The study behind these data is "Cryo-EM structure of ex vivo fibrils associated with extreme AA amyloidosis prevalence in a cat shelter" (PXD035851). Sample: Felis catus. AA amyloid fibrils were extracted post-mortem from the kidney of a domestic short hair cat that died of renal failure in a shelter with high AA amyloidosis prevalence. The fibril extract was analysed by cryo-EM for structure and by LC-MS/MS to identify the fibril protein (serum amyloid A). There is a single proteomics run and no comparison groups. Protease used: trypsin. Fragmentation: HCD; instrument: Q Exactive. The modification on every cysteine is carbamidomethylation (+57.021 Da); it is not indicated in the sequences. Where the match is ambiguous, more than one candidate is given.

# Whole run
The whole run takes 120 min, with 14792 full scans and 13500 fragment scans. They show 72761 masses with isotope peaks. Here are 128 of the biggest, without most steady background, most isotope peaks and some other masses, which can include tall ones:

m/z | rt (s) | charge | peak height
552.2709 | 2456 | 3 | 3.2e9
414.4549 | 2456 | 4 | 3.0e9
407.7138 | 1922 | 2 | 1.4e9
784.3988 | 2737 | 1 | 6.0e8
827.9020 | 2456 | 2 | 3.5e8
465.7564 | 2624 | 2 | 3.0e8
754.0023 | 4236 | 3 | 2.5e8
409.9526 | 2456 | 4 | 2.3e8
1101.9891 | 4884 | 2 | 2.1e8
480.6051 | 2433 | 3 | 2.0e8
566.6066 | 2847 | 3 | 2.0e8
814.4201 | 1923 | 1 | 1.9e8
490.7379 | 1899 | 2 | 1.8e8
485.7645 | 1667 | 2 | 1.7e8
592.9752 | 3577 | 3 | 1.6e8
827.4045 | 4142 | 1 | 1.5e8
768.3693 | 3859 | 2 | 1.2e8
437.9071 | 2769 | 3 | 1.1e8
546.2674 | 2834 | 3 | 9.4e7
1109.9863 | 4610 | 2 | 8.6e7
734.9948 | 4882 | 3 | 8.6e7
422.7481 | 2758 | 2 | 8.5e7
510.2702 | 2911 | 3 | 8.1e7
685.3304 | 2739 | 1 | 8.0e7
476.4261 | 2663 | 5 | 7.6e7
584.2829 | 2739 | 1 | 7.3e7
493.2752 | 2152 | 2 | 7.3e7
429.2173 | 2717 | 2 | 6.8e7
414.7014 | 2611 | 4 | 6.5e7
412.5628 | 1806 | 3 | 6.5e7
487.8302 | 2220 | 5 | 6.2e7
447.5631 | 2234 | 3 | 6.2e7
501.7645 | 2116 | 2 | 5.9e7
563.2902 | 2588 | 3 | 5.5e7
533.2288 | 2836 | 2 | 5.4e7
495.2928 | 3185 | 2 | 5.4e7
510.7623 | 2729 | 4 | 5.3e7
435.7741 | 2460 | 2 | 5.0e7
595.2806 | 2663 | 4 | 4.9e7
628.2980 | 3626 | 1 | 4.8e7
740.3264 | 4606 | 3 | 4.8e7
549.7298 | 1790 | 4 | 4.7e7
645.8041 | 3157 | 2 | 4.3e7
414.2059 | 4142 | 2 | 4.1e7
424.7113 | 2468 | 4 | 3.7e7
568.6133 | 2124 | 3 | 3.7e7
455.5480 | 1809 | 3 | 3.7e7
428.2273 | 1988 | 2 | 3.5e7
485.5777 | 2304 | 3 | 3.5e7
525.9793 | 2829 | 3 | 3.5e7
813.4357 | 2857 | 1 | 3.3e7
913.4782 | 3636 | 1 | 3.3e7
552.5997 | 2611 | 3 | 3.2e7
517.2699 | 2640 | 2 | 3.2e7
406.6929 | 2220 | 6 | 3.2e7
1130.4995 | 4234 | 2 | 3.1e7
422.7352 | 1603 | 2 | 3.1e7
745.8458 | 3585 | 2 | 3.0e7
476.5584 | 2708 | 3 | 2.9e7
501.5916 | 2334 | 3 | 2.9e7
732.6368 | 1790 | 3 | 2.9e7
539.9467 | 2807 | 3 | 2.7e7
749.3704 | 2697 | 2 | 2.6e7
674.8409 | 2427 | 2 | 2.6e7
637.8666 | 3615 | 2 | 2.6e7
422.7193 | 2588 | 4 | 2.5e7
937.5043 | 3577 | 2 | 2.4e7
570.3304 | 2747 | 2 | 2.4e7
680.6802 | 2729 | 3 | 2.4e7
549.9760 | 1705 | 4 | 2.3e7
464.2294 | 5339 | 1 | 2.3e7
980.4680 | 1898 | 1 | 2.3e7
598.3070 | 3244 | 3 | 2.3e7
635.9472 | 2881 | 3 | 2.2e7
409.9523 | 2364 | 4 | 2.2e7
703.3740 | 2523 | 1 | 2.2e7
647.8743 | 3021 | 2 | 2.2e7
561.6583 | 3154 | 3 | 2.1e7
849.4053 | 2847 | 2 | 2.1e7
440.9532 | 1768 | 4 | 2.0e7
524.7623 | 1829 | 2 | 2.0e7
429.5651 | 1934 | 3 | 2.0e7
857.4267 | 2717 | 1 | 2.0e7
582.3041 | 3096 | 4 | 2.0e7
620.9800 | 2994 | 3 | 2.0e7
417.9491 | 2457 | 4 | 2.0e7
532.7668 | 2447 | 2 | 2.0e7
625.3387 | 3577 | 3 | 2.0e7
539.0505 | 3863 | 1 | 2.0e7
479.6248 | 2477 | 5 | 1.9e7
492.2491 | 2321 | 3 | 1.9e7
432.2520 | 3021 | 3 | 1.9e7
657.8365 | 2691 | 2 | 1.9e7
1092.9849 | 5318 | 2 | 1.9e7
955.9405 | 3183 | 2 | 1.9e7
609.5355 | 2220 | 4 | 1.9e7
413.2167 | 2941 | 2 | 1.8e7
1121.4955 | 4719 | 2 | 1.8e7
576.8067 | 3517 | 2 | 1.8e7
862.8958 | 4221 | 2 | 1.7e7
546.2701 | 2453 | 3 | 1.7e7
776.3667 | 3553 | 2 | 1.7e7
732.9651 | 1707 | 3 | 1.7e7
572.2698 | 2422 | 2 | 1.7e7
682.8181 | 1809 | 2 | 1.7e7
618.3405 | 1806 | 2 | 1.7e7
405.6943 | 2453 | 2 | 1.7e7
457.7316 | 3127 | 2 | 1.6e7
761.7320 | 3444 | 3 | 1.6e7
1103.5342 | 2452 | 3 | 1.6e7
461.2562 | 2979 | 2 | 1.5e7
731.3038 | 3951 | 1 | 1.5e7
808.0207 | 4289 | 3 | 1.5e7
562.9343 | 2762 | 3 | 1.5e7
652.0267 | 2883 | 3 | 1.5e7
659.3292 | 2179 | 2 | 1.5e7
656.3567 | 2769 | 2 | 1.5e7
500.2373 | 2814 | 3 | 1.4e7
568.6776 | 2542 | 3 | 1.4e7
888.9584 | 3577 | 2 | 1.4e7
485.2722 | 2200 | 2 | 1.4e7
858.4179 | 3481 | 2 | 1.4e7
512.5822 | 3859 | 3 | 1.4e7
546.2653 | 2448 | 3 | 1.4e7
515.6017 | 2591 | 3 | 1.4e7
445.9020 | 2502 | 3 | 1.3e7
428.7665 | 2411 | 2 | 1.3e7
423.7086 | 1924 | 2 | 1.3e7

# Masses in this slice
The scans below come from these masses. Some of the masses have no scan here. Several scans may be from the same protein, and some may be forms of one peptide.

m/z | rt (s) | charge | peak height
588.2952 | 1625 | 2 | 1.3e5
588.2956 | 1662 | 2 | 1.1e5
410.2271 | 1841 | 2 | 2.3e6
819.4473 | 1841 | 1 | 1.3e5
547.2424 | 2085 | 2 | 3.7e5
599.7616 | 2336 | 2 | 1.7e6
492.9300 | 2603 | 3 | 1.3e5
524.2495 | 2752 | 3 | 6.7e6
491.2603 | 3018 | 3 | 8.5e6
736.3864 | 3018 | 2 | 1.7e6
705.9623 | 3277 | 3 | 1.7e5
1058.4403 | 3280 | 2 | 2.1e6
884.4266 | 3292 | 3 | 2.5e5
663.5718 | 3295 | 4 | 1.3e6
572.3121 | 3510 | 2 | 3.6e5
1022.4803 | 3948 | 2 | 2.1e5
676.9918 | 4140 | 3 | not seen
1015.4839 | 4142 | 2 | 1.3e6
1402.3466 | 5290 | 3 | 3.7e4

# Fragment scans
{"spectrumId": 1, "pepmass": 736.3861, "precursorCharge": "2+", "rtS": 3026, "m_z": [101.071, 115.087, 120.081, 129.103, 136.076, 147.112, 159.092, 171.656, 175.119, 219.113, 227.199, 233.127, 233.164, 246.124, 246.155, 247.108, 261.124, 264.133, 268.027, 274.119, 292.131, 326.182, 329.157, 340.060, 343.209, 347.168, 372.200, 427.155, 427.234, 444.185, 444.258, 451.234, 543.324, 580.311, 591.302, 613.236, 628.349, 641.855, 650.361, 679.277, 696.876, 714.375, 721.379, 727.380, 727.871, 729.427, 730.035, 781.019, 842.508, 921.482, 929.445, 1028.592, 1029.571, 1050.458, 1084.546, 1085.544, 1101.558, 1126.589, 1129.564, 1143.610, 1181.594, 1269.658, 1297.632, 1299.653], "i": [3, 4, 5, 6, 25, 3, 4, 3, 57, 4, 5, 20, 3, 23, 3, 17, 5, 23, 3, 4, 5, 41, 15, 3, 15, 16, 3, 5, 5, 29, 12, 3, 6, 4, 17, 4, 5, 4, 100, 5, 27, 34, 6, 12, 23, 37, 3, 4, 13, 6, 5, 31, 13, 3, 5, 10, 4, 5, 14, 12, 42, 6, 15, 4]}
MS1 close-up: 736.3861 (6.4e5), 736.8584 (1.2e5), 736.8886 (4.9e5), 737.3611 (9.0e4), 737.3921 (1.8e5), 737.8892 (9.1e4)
Matches: {"GDRDWISVVTPAR": "confident, 99%"}
Protein: Uromodulin (UMOD, A0ABI7Z939)
What each peak is:
159.092	immonium W
175.119	y1
246.155	y2
326.182	y3-NH3
329.157	b3
343.209	y3
427.155	b4-NH3
427.234	y4-NH3
444.185	b4
444.258	y4
543.324	y5
613.236	b5-NH3
641.855	y11-NH3 2+
650.361	y11 2+
727.380	p-H2O 2+
727.871	p-NH3 2+
729.427	y7
842.508	y8
929.445	b8
1028.592	y9
1126.589	y10-NH3
1129.564	b10
1143.610	y10

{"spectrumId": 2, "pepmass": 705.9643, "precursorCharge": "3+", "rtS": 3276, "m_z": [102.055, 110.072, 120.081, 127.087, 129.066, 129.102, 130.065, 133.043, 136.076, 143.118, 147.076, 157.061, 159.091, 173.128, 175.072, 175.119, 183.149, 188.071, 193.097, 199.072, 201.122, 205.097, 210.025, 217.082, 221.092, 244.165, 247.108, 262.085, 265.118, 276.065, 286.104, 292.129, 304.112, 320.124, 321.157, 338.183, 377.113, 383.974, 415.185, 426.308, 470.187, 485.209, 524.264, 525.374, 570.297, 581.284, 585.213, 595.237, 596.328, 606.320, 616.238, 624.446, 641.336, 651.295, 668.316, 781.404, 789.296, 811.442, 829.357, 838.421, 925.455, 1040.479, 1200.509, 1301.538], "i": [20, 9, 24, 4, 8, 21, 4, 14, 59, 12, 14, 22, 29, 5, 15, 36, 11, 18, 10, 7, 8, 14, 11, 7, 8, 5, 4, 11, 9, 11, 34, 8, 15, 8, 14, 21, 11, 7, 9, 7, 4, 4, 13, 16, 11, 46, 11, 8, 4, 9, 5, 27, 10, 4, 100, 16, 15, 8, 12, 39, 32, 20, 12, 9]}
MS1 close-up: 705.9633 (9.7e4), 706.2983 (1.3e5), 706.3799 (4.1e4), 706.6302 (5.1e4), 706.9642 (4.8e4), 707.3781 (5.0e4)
Matches: {"SSEYGAGYTCDSGLSGWYR": "confident, 99%"}
Protein: Uromodulin (UMOD, A0ABI7Z939)
What each peak is:
102.055	immonium E
129.066	internal-GA
133.043	immonium C(cam)
136.076	immonium Y
147.076	a2
157.061	b2-H2O
159.091	immonium W
173.128	internal-LS-CO
175.072	b2
175.119	y1
193.097	internal-YG-CO
199.072	internal-SE-H2O
201.122	internal-LS
217.082	internal-SE
221.092	internal-YG
247.108	internal-YT-H2O
262.085	internal-TC
265.118	internal-YT
276.065	internal-CD
286.104	b3-H2O
292.129	internal-YGA
304.112	b3
321.157	y2-NH3
338.183	y2
377.113	internal-TCD
524.264	y3
581.284	y4
595.237	b6
668.316	y5
781.404	y6
838.421	y7
925.455	y8
1040.479	y9
1200.509	y10

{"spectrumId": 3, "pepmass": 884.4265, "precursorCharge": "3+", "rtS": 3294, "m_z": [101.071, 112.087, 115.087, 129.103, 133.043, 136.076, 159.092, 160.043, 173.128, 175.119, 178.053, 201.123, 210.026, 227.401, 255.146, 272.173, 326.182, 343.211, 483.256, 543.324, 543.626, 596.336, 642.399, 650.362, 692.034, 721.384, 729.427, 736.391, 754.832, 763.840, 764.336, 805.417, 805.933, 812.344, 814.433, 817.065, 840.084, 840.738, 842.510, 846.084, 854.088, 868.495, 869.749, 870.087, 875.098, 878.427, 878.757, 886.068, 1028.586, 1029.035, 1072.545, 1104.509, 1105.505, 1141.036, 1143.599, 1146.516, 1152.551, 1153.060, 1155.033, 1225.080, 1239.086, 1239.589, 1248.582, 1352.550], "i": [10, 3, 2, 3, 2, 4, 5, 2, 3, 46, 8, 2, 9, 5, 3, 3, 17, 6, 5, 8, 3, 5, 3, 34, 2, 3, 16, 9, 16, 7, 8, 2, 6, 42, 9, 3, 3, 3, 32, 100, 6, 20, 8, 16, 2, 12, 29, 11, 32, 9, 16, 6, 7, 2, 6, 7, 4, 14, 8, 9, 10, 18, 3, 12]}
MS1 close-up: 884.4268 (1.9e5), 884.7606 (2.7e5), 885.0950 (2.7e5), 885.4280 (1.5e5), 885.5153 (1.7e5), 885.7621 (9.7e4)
Against scan 1, this peptide measures about 1179.50 Da heavier. Shared peaks include that scan's y1, y3, y5, y7, y8, y9, y10 and y11 2+.
Matches: {"DSQCSGFIERGDRDWISVVTPAR": "confident, 99%"}
Protein: Uromodulin (UMOD, A0ABI7Z939)
What each peak is:
101.071	immonium Q
112.087	immonium R-NH3
133.043	immonium C(cam)
159.092	immonium W
173.128	internal-IS-CO
175.119	y1
201.123	internal-IS
326.182	y3-NH3
343.211	y3
543.324	y5
642.399	y6
650.362	y11 2+
729.427	y7
736.391	y13 2+
754.832	b13 2+
805.933	y14-NH3 2+
812.344	b14 2+
814.433	y14 2+
842.510	y8
846.084	y22 3+
878.427	p-H2O 3+
878.757	p-NH3 3+
1028.586	y9
1029.035	y18-NH3 2+
1072.545	y19-NH3 2+
1104.509	b19 2+
1143.599	y10
1146.516	b20-NH3 2+
1152.551	y20-NH3 2+
1155.033	b20 2+
1239.086	b22 2+
1239.589	b22 2+ 13C
1352.550	b12

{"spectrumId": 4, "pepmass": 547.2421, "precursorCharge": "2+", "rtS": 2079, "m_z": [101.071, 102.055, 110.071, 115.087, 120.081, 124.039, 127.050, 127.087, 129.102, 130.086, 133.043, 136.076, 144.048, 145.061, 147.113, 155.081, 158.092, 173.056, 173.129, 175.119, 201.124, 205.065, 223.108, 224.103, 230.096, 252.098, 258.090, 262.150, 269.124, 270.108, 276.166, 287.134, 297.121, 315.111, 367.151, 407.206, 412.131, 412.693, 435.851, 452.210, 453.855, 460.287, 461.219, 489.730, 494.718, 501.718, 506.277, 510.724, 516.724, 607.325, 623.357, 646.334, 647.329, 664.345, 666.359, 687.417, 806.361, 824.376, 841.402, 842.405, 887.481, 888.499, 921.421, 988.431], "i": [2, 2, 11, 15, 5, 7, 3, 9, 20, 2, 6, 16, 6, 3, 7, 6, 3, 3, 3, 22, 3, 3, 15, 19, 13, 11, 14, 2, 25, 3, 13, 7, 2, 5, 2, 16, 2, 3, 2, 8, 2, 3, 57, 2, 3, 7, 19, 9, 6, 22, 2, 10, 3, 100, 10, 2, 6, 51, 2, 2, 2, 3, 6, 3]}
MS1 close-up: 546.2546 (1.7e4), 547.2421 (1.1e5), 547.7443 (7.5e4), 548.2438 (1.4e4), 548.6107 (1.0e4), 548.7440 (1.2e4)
Matches: {"DGPCGTVMTR": "confident, 99%"}
Protein: Uromodulin (UMOD, A0ABI7Z939)
What each peak is:
127.087	internal-GP-CO
133.043	immonium C(cam)
145.061	a2
155.081	internal-GP
158.092	y1-NH3
173.056	b2
173.129	internal-TV-CO
175.119	y1
201.124	internal-TV
230.096	internal-PC-CO
252.098	b3-H2O
258.090	internal-PC
270.108	b3
276.166	y2
315.111	internal-GPC
407.206	y3
412.131	b4-H2O
412.693	y7 2+
452.210	y8-H2O 2+
461.219	y8 2+
489.730	y9 2+
506.277	y4
607.325	y5
646.334	y6-H2O
664.345	y6
806.361	y7-H2O
824.376	y7
921.421	y8

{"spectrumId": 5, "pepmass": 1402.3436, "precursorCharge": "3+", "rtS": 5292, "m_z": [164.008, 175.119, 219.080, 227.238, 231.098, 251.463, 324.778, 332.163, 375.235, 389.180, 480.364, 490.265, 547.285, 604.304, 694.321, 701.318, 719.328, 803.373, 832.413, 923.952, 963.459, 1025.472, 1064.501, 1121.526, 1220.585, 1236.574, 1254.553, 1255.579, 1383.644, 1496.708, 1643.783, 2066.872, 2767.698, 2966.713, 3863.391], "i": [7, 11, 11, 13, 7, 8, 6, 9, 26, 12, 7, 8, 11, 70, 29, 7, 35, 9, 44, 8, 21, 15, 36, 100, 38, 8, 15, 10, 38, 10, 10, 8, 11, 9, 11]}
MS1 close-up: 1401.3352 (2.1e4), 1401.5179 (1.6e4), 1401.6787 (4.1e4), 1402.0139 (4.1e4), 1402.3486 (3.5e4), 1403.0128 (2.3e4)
Matches: {"M[Oxidation]ALFQSPAYTQPYQGSSVTLATEAFLYVGTMLDGGDLSR with an M+3 precursor": "fairly confident, 85%"}
Protein: Uromodulin (UMOD, A0ABI7Z939)
What each peak is:
175.119	y1
219.080	b2
231.098	internal-TE
332.163	b3
375.235	y3
389.180	internal-QPY
490.265	y4
547.285	y5
604.304	y6
694.321	b6
701.318	y7-H2O
719.328	y7
832.413	y8
963.459	y9
1025.472	b9
1064.501	y10
1121.526	y11
1220.585	y12
1236.574	b11-H2O
1383.644	y13
1496.708	b13-H2O
1643.783	y15

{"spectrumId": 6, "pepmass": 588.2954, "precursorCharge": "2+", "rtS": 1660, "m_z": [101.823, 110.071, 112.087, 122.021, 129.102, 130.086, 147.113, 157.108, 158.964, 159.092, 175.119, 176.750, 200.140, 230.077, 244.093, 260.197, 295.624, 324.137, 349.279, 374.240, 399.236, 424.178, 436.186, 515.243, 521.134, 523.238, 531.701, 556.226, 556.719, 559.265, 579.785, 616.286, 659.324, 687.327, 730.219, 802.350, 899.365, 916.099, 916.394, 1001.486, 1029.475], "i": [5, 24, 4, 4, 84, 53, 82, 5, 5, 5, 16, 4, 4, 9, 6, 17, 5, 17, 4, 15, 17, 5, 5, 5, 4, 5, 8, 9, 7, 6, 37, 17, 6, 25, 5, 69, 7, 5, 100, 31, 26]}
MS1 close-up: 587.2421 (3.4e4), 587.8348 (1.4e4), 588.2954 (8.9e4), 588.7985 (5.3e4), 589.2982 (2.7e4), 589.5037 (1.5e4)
Matches: {"RLECGAN[Deamidated]NIK": "confident, 99%"}
Protein: Uromodulin (UMOD, A0ABI7Z939)
What each peak is:
112.087	immonium R-NH3
129.102	y1-H2O
130.086	y1-NH3
147.113	y1
230.077	internal-N[Deamidated]N
244.093	internal-GAN[Deamidated]
260.197	y2
374.240	y3
399.236	b3
515.243	b9 2+
559.265	b4
579.785	p-NH3 2+
616.286	b5
687.327	b6
802.350	b7
899.365	b8-NH3
916.394	b8
1001.486	a9
1029.475	b9

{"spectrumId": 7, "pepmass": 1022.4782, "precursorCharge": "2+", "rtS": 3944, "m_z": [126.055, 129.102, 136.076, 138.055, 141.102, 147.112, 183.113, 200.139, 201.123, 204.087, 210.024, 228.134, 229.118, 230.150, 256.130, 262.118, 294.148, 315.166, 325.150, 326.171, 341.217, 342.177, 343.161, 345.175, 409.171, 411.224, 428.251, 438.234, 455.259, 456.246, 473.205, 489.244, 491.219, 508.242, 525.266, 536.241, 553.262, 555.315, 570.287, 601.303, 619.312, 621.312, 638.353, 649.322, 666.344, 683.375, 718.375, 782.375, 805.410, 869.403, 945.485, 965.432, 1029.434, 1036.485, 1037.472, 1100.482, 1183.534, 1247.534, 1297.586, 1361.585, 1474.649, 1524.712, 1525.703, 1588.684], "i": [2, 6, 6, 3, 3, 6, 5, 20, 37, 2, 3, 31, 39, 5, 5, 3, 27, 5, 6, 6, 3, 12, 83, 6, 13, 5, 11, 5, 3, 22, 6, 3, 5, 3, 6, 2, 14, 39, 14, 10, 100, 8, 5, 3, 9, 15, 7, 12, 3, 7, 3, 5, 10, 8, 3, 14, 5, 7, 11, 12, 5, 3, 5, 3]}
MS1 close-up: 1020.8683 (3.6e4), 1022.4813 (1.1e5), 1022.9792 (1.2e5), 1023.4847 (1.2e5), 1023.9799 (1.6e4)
Matches: {"DLNININFACSYPLDM[Oxidation]K": "confident, 99%"}
Protein: Uromodulin (UMOD, A0ABI7Z939)
What each peak is:
129.102	y1-H2O
136.076	immonium Y
147.112	y1
200.139	internal-LN-CO
201.123	a2
228.134	internal-LN
229.118	b2
230.150	y2-CH4SO
262.118	internal-NF
294.148	y2
315.166	a3
325.150	b3-H2O
326.171	internal-PLD
341.217	internal-LNI
342.177	internal-NIN
343.161	b3
345.175	y3-CH4SO
409.171	y3
428.251	a4
438.234	b4-H2O
455.259	internal-LNIN
456.246	b4
473.205	internal-PLDM[Oxidation]
489.244	internal-NINF
553.262	b5-NH3
555.315	y5-CH4SO
570.287	b5
601.303	y5-H2O
619.312	y5
666.344	b6-NH3
683.375	b6
718.375	y6-CH4SO
782.375	y6
805.410	y7-CH4SO
869.403	y7
965.432	y8-CH4SO
1029.434	y8
1100.482	y9
1247.534	y10
1297.586	y11-CH4SO
1361.585	y11
1524.712	y13-CH4SO

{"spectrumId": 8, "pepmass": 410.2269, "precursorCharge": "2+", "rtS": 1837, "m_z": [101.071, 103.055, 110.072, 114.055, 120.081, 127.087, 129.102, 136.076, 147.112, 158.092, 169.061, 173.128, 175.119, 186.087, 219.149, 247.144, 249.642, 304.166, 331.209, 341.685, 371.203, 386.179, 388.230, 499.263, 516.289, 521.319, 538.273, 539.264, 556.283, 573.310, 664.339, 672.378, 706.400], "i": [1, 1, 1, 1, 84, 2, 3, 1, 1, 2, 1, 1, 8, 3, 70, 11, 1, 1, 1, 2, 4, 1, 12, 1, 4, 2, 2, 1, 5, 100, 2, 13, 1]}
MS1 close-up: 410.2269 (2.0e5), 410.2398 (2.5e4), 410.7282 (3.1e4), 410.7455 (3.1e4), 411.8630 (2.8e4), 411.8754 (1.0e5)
Matches: {"FVGQGGVR": "confident, 99%"}
Protein: Uromodulin (UMOD, A0ABI7Z939)
What each peak is:
101.071	immonium Q
120.081	immonium F
158.092	y1-NH3
175.119	y1
186.087	internal-GQ
219.149	a2
247.144	b2
304.166	b3
331.209	y3
371.203	y4-NH3
388.230	y4
499.263	y5-NH3
516.289	y5
556.283	y6-NH3
573.310	y6
672.378	y7

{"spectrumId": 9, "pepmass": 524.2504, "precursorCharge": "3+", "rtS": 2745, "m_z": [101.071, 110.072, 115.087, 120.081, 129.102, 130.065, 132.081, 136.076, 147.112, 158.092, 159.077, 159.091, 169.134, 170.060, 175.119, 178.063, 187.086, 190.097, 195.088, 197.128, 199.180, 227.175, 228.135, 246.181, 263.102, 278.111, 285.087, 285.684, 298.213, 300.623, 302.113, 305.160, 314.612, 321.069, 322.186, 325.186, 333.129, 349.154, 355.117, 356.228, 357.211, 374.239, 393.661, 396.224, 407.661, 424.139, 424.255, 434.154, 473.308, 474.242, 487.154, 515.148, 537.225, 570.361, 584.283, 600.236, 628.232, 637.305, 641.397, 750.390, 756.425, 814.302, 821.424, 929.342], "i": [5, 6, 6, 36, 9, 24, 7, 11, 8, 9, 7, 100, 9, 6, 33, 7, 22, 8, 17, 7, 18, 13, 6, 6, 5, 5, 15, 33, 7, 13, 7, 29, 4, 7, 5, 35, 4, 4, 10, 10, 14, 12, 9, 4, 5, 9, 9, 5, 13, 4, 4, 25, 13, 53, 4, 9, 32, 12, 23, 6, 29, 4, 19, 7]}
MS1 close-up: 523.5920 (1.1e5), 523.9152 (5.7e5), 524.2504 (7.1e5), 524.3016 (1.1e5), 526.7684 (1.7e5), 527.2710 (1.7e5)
Matches: {"GHCCLWDAPVQVK with an M+1 precursor": "confident, 99%"}
Protein: Uromodulin (UMOD, A0ABI7Z939)
What each peak is:
101.071	immonium Q
110.072	immonium H
129.102	y1-H2O
147.112	y1
159.091	immonium W
169.134	internal-PV-CO
178.063	b3 2+
195.088	b2
197.128	internal-PV
228.135	internal-VQ
246.181	y2
285.684	y5 2+
302.113	internal-WD
321.069	internal-CC
325.186	internal-PVQ
355.117	b3
356.228	y3-H2O
357.211	y3-NH3
374.239	y3
396.224	internal-APVQ
407.661	b6 2+
424.255	internal-PVQV
434.154	internal-CCL
473.308	y4
487.154	a4
515.148	b4
570.361	y5
600.236	a5
628.232	b5
641.397	y6
756.425	y7
929.342	b7

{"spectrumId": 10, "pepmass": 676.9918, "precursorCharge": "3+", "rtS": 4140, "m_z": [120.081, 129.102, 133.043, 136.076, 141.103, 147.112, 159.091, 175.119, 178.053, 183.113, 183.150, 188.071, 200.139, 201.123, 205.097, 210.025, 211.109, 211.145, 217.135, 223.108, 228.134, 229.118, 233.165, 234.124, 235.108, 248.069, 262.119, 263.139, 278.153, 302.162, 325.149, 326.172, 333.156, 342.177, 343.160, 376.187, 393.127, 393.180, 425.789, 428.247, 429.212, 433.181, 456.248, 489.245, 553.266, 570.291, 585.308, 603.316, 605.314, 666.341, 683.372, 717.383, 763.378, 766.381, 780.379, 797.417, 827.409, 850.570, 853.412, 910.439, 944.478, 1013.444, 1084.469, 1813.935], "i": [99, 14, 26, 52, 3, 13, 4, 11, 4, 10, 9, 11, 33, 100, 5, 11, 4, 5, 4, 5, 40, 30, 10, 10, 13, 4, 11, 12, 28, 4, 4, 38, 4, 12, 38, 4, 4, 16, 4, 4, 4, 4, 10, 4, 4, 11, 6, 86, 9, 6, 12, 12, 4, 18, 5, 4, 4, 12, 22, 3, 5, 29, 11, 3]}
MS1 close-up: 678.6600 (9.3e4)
Matches: {"DLNININFACSYPLDMK with an M+1 precursor": "confident, 99%"}
Protein: Uromodulin (UMOD, A0ABI7Z939)
What each peak is:
120.081	immonium F
129.102	y1-H2O
133.043	immonium C(cam)
136.076	immonium Y
147.112	y1
183.150	internal-PL-CO
200.139	internal-LN-CO
201.123	a2
211.109	b2-H2O
211.145	internal-PL
228.134	internal-LN
229.118	b2
234.124	internal-NF-CO
248.069	internal-CS
262.119	internal-NF
278.153	y2
302.162	y5 2+
325.149	b3-H2O
326.172	internal-PLD
333.156	internal-NFA
342.177	internal-NIN
343.160	b3
393.180	y3
428.247	a4
456.248	b4
489.245	internal-NINF
553.266	b5-NH3
570.291	b5
585.308	y5-H2O
603.316	y5
666.341	b6-NH3
683.372	b6
766.381	y6
797.417	b7
853.412	y7
944.478	b8
1013.444	y8
1084.469	y9

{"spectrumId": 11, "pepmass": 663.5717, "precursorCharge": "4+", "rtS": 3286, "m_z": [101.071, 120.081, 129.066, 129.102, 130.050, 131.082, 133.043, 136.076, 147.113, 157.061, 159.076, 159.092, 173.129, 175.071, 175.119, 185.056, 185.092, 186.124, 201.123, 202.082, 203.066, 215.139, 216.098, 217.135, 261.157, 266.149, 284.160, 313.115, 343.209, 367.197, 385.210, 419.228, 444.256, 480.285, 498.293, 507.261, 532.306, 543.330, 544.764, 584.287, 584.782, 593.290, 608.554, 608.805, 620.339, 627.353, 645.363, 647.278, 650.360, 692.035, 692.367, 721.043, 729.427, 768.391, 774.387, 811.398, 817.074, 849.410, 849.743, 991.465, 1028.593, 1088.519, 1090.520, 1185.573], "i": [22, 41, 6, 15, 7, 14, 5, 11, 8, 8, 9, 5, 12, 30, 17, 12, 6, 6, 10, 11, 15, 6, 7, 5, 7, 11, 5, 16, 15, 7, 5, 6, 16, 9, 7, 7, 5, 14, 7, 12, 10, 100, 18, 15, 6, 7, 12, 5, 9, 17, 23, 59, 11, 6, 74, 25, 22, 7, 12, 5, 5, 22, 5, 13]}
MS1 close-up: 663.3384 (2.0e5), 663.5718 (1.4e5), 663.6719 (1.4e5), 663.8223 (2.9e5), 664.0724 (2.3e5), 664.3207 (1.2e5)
The same neutral mass as scan 3, at another charge and at about the same time. The peaks in common include that scan's y1, y3, y5, y7, y9 and y11 2+.
Matches: {"DSQCSGFIERGDRDWISVVTPAR": "confident, 99%"}
Protein: Uromodulin (UMOD, A0ABI7Z939)
What each peak is:
101.071	immonium Q
120.081	immonium F
133.043	immonium C(cam)
159.092	immonium W
173.129	internal-IS-CO
175.071	a2
175.119	y1
185.056	b2-H2O
201.123	internal-IS
203.066	b2
216.098	internal-SQ
313.115	b3-H2O
343.209	y3
444.256	y4
543.330	y5
650.360	y11 2+
692.035	y18 3+
692.367	y18 3+ 13C
721.043	y19 3+
729.427	y7
774.387	y20 3+
817.074	y21 3+
1028.593	y9
Probably mixed in: SAPSVTLFPPSNEELSANK [z=3] - y1 147.113, b2 159.076, y2 261.157, y4 419.228, y5 532.306, y9 991.465, y10 1088.519, y11 1185.573

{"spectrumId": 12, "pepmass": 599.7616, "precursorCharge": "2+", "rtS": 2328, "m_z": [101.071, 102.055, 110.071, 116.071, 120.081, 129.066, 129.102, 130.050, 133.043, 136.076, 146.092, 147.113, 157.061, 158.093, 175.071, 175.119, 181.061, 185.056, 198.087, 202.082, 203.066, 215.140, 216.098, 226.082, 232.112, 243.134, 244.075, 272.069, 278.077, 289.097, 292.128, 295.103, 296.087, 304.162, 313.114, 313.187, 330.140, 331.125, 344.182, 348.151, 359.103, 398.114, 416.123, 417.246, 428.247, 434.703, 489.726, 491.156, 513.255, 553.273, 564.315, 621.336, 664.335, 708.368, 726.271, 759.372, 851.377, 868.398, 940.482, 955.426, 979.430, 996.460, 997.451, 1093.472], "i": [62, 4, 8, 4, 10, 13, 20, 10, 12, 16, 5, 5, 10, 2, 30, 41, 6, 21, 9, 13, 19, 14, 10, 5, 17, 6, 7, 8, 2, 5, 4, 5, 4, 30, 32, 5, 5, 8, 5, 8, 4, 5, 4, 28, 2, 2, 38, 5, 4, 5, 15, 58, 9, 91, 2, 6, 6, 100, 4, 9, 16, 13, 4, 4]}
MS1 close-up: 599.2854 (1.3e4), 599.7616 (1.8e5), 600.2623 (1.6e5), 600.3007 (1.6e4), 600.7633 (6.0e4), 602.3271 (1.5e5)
Matches: {"DSQCSGFIER": "confident, 99%"}
Protein: Uromodulin (UMOD, A0ABI7Z939)
What each peak is:
101.071	immonium Q
102.055	immonium E
120.081	immonium F
133.043	immonium C(cam)
158.093	y1-NH3
175.071	a2
175.119	y1
185.056	b2-H2O
198.087	internal-SQ-H2O
203.066	b2
215.140	internal-IE-CO
216.098	internal-SQ
243.134	internal-IE
289.097	internal-QC
292.128	internal-SGF
304.162	y2
313.114	b3-H2O
331.125	b3
417.246	y3
434.703	y7 2+
489.726	y8-H2O 2+
491.156	b4
564.315	y4
621.336	y5
708.368	y6
851.377	y7-NH3
868.398	y7
979.430	y8-NH3
996.460	y8

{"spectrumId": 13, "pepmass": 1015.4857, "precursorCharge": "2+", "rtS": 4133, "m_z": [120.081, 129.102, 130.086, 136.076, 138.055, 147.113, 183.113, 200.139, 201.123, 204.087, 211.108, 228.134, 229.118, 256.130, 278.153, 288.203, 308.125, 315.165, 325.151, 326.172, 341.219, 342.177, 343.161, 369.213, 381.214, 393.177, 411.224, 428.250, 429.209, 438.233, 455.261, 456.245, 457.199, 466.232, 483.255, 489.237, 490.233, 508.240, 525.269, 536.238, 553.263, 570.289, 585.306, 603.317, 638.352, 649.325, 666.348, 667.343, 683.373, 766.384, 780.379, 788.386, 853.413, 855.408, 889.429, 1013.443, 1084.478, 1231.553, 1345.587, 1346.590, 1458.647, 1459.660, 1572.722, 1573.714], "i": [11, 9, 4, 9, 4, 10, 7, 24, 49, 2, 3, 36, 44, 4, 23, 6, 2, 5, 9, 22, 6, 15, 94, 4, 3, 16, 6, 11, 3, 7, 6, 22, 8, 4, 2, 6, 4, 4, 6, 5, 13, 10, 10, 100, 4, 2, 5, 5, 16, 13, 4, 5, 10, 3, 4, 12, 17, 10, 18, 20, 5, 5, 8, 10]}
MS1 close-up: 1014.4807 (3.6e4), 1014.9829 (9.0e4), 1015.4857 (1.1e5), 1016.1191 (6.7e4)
Matches: {"DLNININFACSYPLDMK with an M+2 precursor": "confident, 98%"}
Protein: Uromodulin (UMOD, A0ABI7Z939)
What each peak is:
120.081	immonium F
129.102	y1-H2O
130.086	y1-NH3
136.076	immonium Y
147.113	y1
200.139	internal-LN-CO
201.123	a2
211.108	b2-H2O
228.134	internal-LN
229.118	b2
278.153	y2
315.165	a3
325.151	b3-H2O
326.172	internal-PLD
341.219	internal-LNI
342.177	internal-NIN
343.161	b3
393.177	y3
428.250	a4
438.233	b4-H2O
455.261	internal-LNIN
456.245	b4
489.237	y4-NH3
553.263	b5-NH3
570.289	b5
585.306	y5-H2O
603.317	y5
666.348	b6-NH3
683.373	b6
766.384	y6
853.413	y7
1013.443	y8
1084.478	y9
1231.553	y10
1345.587	y11
1346.590	y11 13C
1572.722	y13
1573.714	y13 13C

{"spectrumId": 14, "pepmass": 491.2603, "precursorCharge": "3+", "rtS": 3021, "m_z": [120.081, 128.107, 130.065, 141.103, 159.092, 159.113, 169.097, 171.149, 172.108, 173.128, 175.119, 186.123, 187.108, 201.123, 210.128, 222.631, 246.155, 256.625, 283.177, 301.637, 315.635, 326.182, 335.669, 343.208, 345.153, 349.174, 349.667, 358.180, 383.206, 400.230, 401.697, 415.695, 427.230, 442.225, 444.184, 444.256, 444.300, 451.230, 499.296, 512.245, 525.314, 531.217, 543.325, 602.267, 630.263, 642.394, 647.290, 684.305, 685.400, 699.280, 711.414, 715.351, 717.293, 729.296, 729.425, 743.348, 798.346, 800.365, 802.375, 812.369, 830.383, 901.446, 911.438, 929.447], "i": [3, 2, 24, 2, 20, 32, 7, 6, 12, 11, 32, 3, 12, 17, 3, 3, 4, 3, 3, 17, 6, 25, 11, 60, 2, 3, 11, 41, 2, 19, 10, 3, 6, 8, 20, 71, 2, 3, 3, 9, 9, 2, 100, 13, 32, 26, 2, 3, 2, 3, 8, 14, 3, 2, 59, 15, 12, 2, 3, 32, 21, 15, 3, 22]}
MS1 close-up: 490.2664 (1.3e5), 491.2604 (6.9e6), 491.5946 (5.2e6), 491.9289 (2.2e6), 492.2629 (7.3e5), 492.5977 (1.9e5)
The same neutral mass as scan 1, at another charge and at about the same time. The peaks in common include scan 1's b4, b8, y1, y2, y3, y4, y5 and y7.
Matches: {"GDRDWISVVTPAR": "confident, 99%"}
Protein: Uromodulin (UMOD, A0ABI7Z939)
What each peak is:
141.103	internal-PA-CO
159.092	immonium W
159.113	internal-SV-CO
169.097	internal-PA
172.108	y3 2+
173.128	internal-IS-CO
175.119	y1
187.108	internal-SV
201.123	internal-IS
222.631	y4 2+
246.155	y2
315.635	b5 2+
326.182	y3-NH3
343.208	y3
415.695	b7 2+
427.230	y4-NH3
444.184	b4
444.256	y4
525.314	y5-H2O
543.325	y5
602.267	a5
630.263	b5
642.394	y6
711.414	y7-H2O
715.351	a6
729.425	y7
743.348	b6
812.369	b7-H2O
830.383	b7
901.446	a8
911.438	b8-H2O
929.447	b8

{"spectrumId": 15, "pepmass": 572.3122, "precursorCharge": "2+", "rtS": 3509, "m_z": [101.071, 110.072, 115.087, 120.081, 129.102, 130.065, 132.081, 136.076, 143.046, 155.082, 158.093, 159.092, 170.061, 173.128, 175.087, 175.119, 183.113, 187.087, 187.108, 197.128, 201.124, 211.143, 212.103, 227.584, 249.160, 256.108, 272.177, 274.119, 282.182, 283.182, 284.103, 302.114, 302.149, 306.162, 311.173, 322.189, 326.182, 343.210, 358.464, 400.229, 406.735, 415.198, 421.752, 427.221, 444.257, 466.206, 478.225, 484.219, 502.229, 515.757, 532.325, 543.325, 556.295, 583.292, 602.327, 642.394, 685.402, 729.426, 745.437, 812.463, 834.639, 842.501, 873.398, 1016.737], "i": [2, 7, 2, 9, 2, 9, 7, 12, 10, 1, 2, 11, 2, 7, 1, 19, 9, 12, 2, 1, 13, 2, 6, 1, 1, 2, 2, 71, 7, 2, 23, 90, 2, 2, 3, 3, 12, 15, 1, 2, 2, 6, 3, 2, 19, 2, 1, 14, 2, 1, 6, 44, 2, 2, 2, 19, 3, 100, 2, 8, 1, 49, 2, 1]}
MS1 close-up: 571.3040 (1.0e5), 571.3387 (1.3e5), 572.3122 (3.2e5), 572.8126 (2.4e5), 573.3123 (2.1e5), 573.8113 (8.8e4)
Compared with scan 1, this peptide measures about 328.15 Da lighter. Recurring here: that scan's y1, y3, y4, y5 and y7.
Matches: {"DWISVVTPAR": "confident, 99%"}
Protein: Uromodulin (UMOD, A0ABI7Z939)
What each peak is:
158.093	y1-NH3
159.092	immonium W
173.128	internal-IS-CO
175.119	y1
183.113	internal-IS-H2O
187.108	internal-SV
201.124	internal-IS
274.119	a2
284.103	b2-H2O
302.114	b2
326.182	y3-NH3
343.210	y3
415.198	b3
444.257	y4
484.219	b4-H2O
502.229	b4
543.325	y5
583.292	b5-H2O
642.394	y6
729.426	y7

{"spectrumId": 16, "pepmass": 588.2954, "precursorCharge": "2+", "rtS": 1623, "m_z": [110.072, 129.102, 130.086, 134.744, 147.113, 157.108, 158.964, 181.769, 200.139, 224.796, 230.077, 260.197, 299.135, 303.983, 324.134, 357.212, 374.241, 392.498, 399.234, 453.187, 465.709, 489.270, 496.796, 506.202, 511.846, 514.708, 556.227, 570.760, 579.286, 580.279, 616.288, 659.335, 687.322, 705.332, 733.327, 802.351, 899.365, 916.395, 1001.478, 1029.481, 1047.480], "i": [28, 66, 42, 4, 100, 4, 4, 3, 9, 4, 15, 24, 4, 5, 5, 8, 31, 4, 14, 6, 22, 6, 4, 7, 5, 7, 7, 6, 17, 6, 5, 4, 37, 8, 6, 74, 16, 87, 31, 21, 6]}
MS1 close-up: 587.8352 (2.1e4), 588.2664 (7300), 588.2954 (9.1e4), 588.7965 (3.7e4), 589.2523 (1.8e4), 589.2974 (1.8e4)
Same precursor as scan 6. The peaks in common include scan 6's b5, b6, b7, b8, b9, y1, y2 and y3.
Matches: {"RLECGAN[Deamidated]NIK": "confident, 99%"}
Protein: Uromodulin (UMOD, A0ABI7Z939)
What each peak is:
129.102	y1-H2O
130.086	y1-NH3
147.113	y1
230.077	internal-N[Deamidated]N
260.197	y2
357.212	y3-NH3
374.241	y3
399.234	b3
489.270	y4
579.286	p-H2O 2+
616.288	b5
687.322	b6
802.351	b7
899.365	b8-NH3
916.395	b8
1001.478	y9-H2O
1029.481	b9

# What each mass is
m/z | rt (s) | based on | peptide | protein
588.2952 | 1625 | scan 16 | RLECGAN[Deamidated]NIK | UMOD
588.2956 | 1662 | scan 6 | RLECGAN[Deamidated]NIK | UMOD
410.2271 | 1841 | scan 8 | FVGQGGVR | UMOD
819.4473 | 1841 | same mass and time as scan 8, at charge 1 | FVGQGGVR | UMOD
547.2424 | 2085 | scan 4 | DGPCGTVMTR | UMOD
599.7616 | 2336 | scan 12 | DSQCSGFIER | UMOD
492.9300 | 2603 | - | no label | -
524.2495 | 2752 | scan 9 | GHCCLWDAPVQVK with an M+1 precursor | UMOD
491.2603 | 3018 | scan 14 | GDRDWISVVTPAR | UMOD
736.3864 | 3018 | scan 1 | GDRDWISVVTPAR | UMOD
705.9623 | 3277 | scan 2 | SSEYGAGYTCDSGLSGWYR | UMOD
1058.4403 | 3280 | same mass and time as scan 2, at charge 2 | SSEYGAGYTCDSGLSGWYR | UMOD
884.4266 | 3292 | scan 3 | DSQCSGFIERGDRDWISVVTPAR | UMOD
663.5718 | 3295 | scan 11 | DSQCSGFIERGDRDWISVVTPAR | UMOD
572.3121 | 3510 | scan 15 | DWISVVTPAR | UMOD
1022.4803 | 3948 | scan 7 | DLNININFACSYPLDM[Oxidation]K | UMOD
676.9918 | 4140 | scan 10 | DLNININFACSYPLDMK with an M+1 precursor | UMOD
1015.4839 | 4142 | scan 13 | DLNININFACSYPLDMK with an M+2 precursor | UMOD
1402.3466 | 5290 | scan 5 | M[Oxidation]ALFQSPAYTQPYQGSSVTLATEAFLYVGTMLDGGDLSR with an M+3 precursor | UMOD

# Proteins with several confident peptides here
- Scans 1, 2, 3, 4, 5, 6, 7, 8, 9, 10, 11, 12, 13, 14, 15 and 16: 11 peptides of Uromodulin (UMOD, A0ABI7Z939). These scans cover residues 188-214, 255-267, 333-342, 364-396, 417-433 and 461-499 of its 642 residues.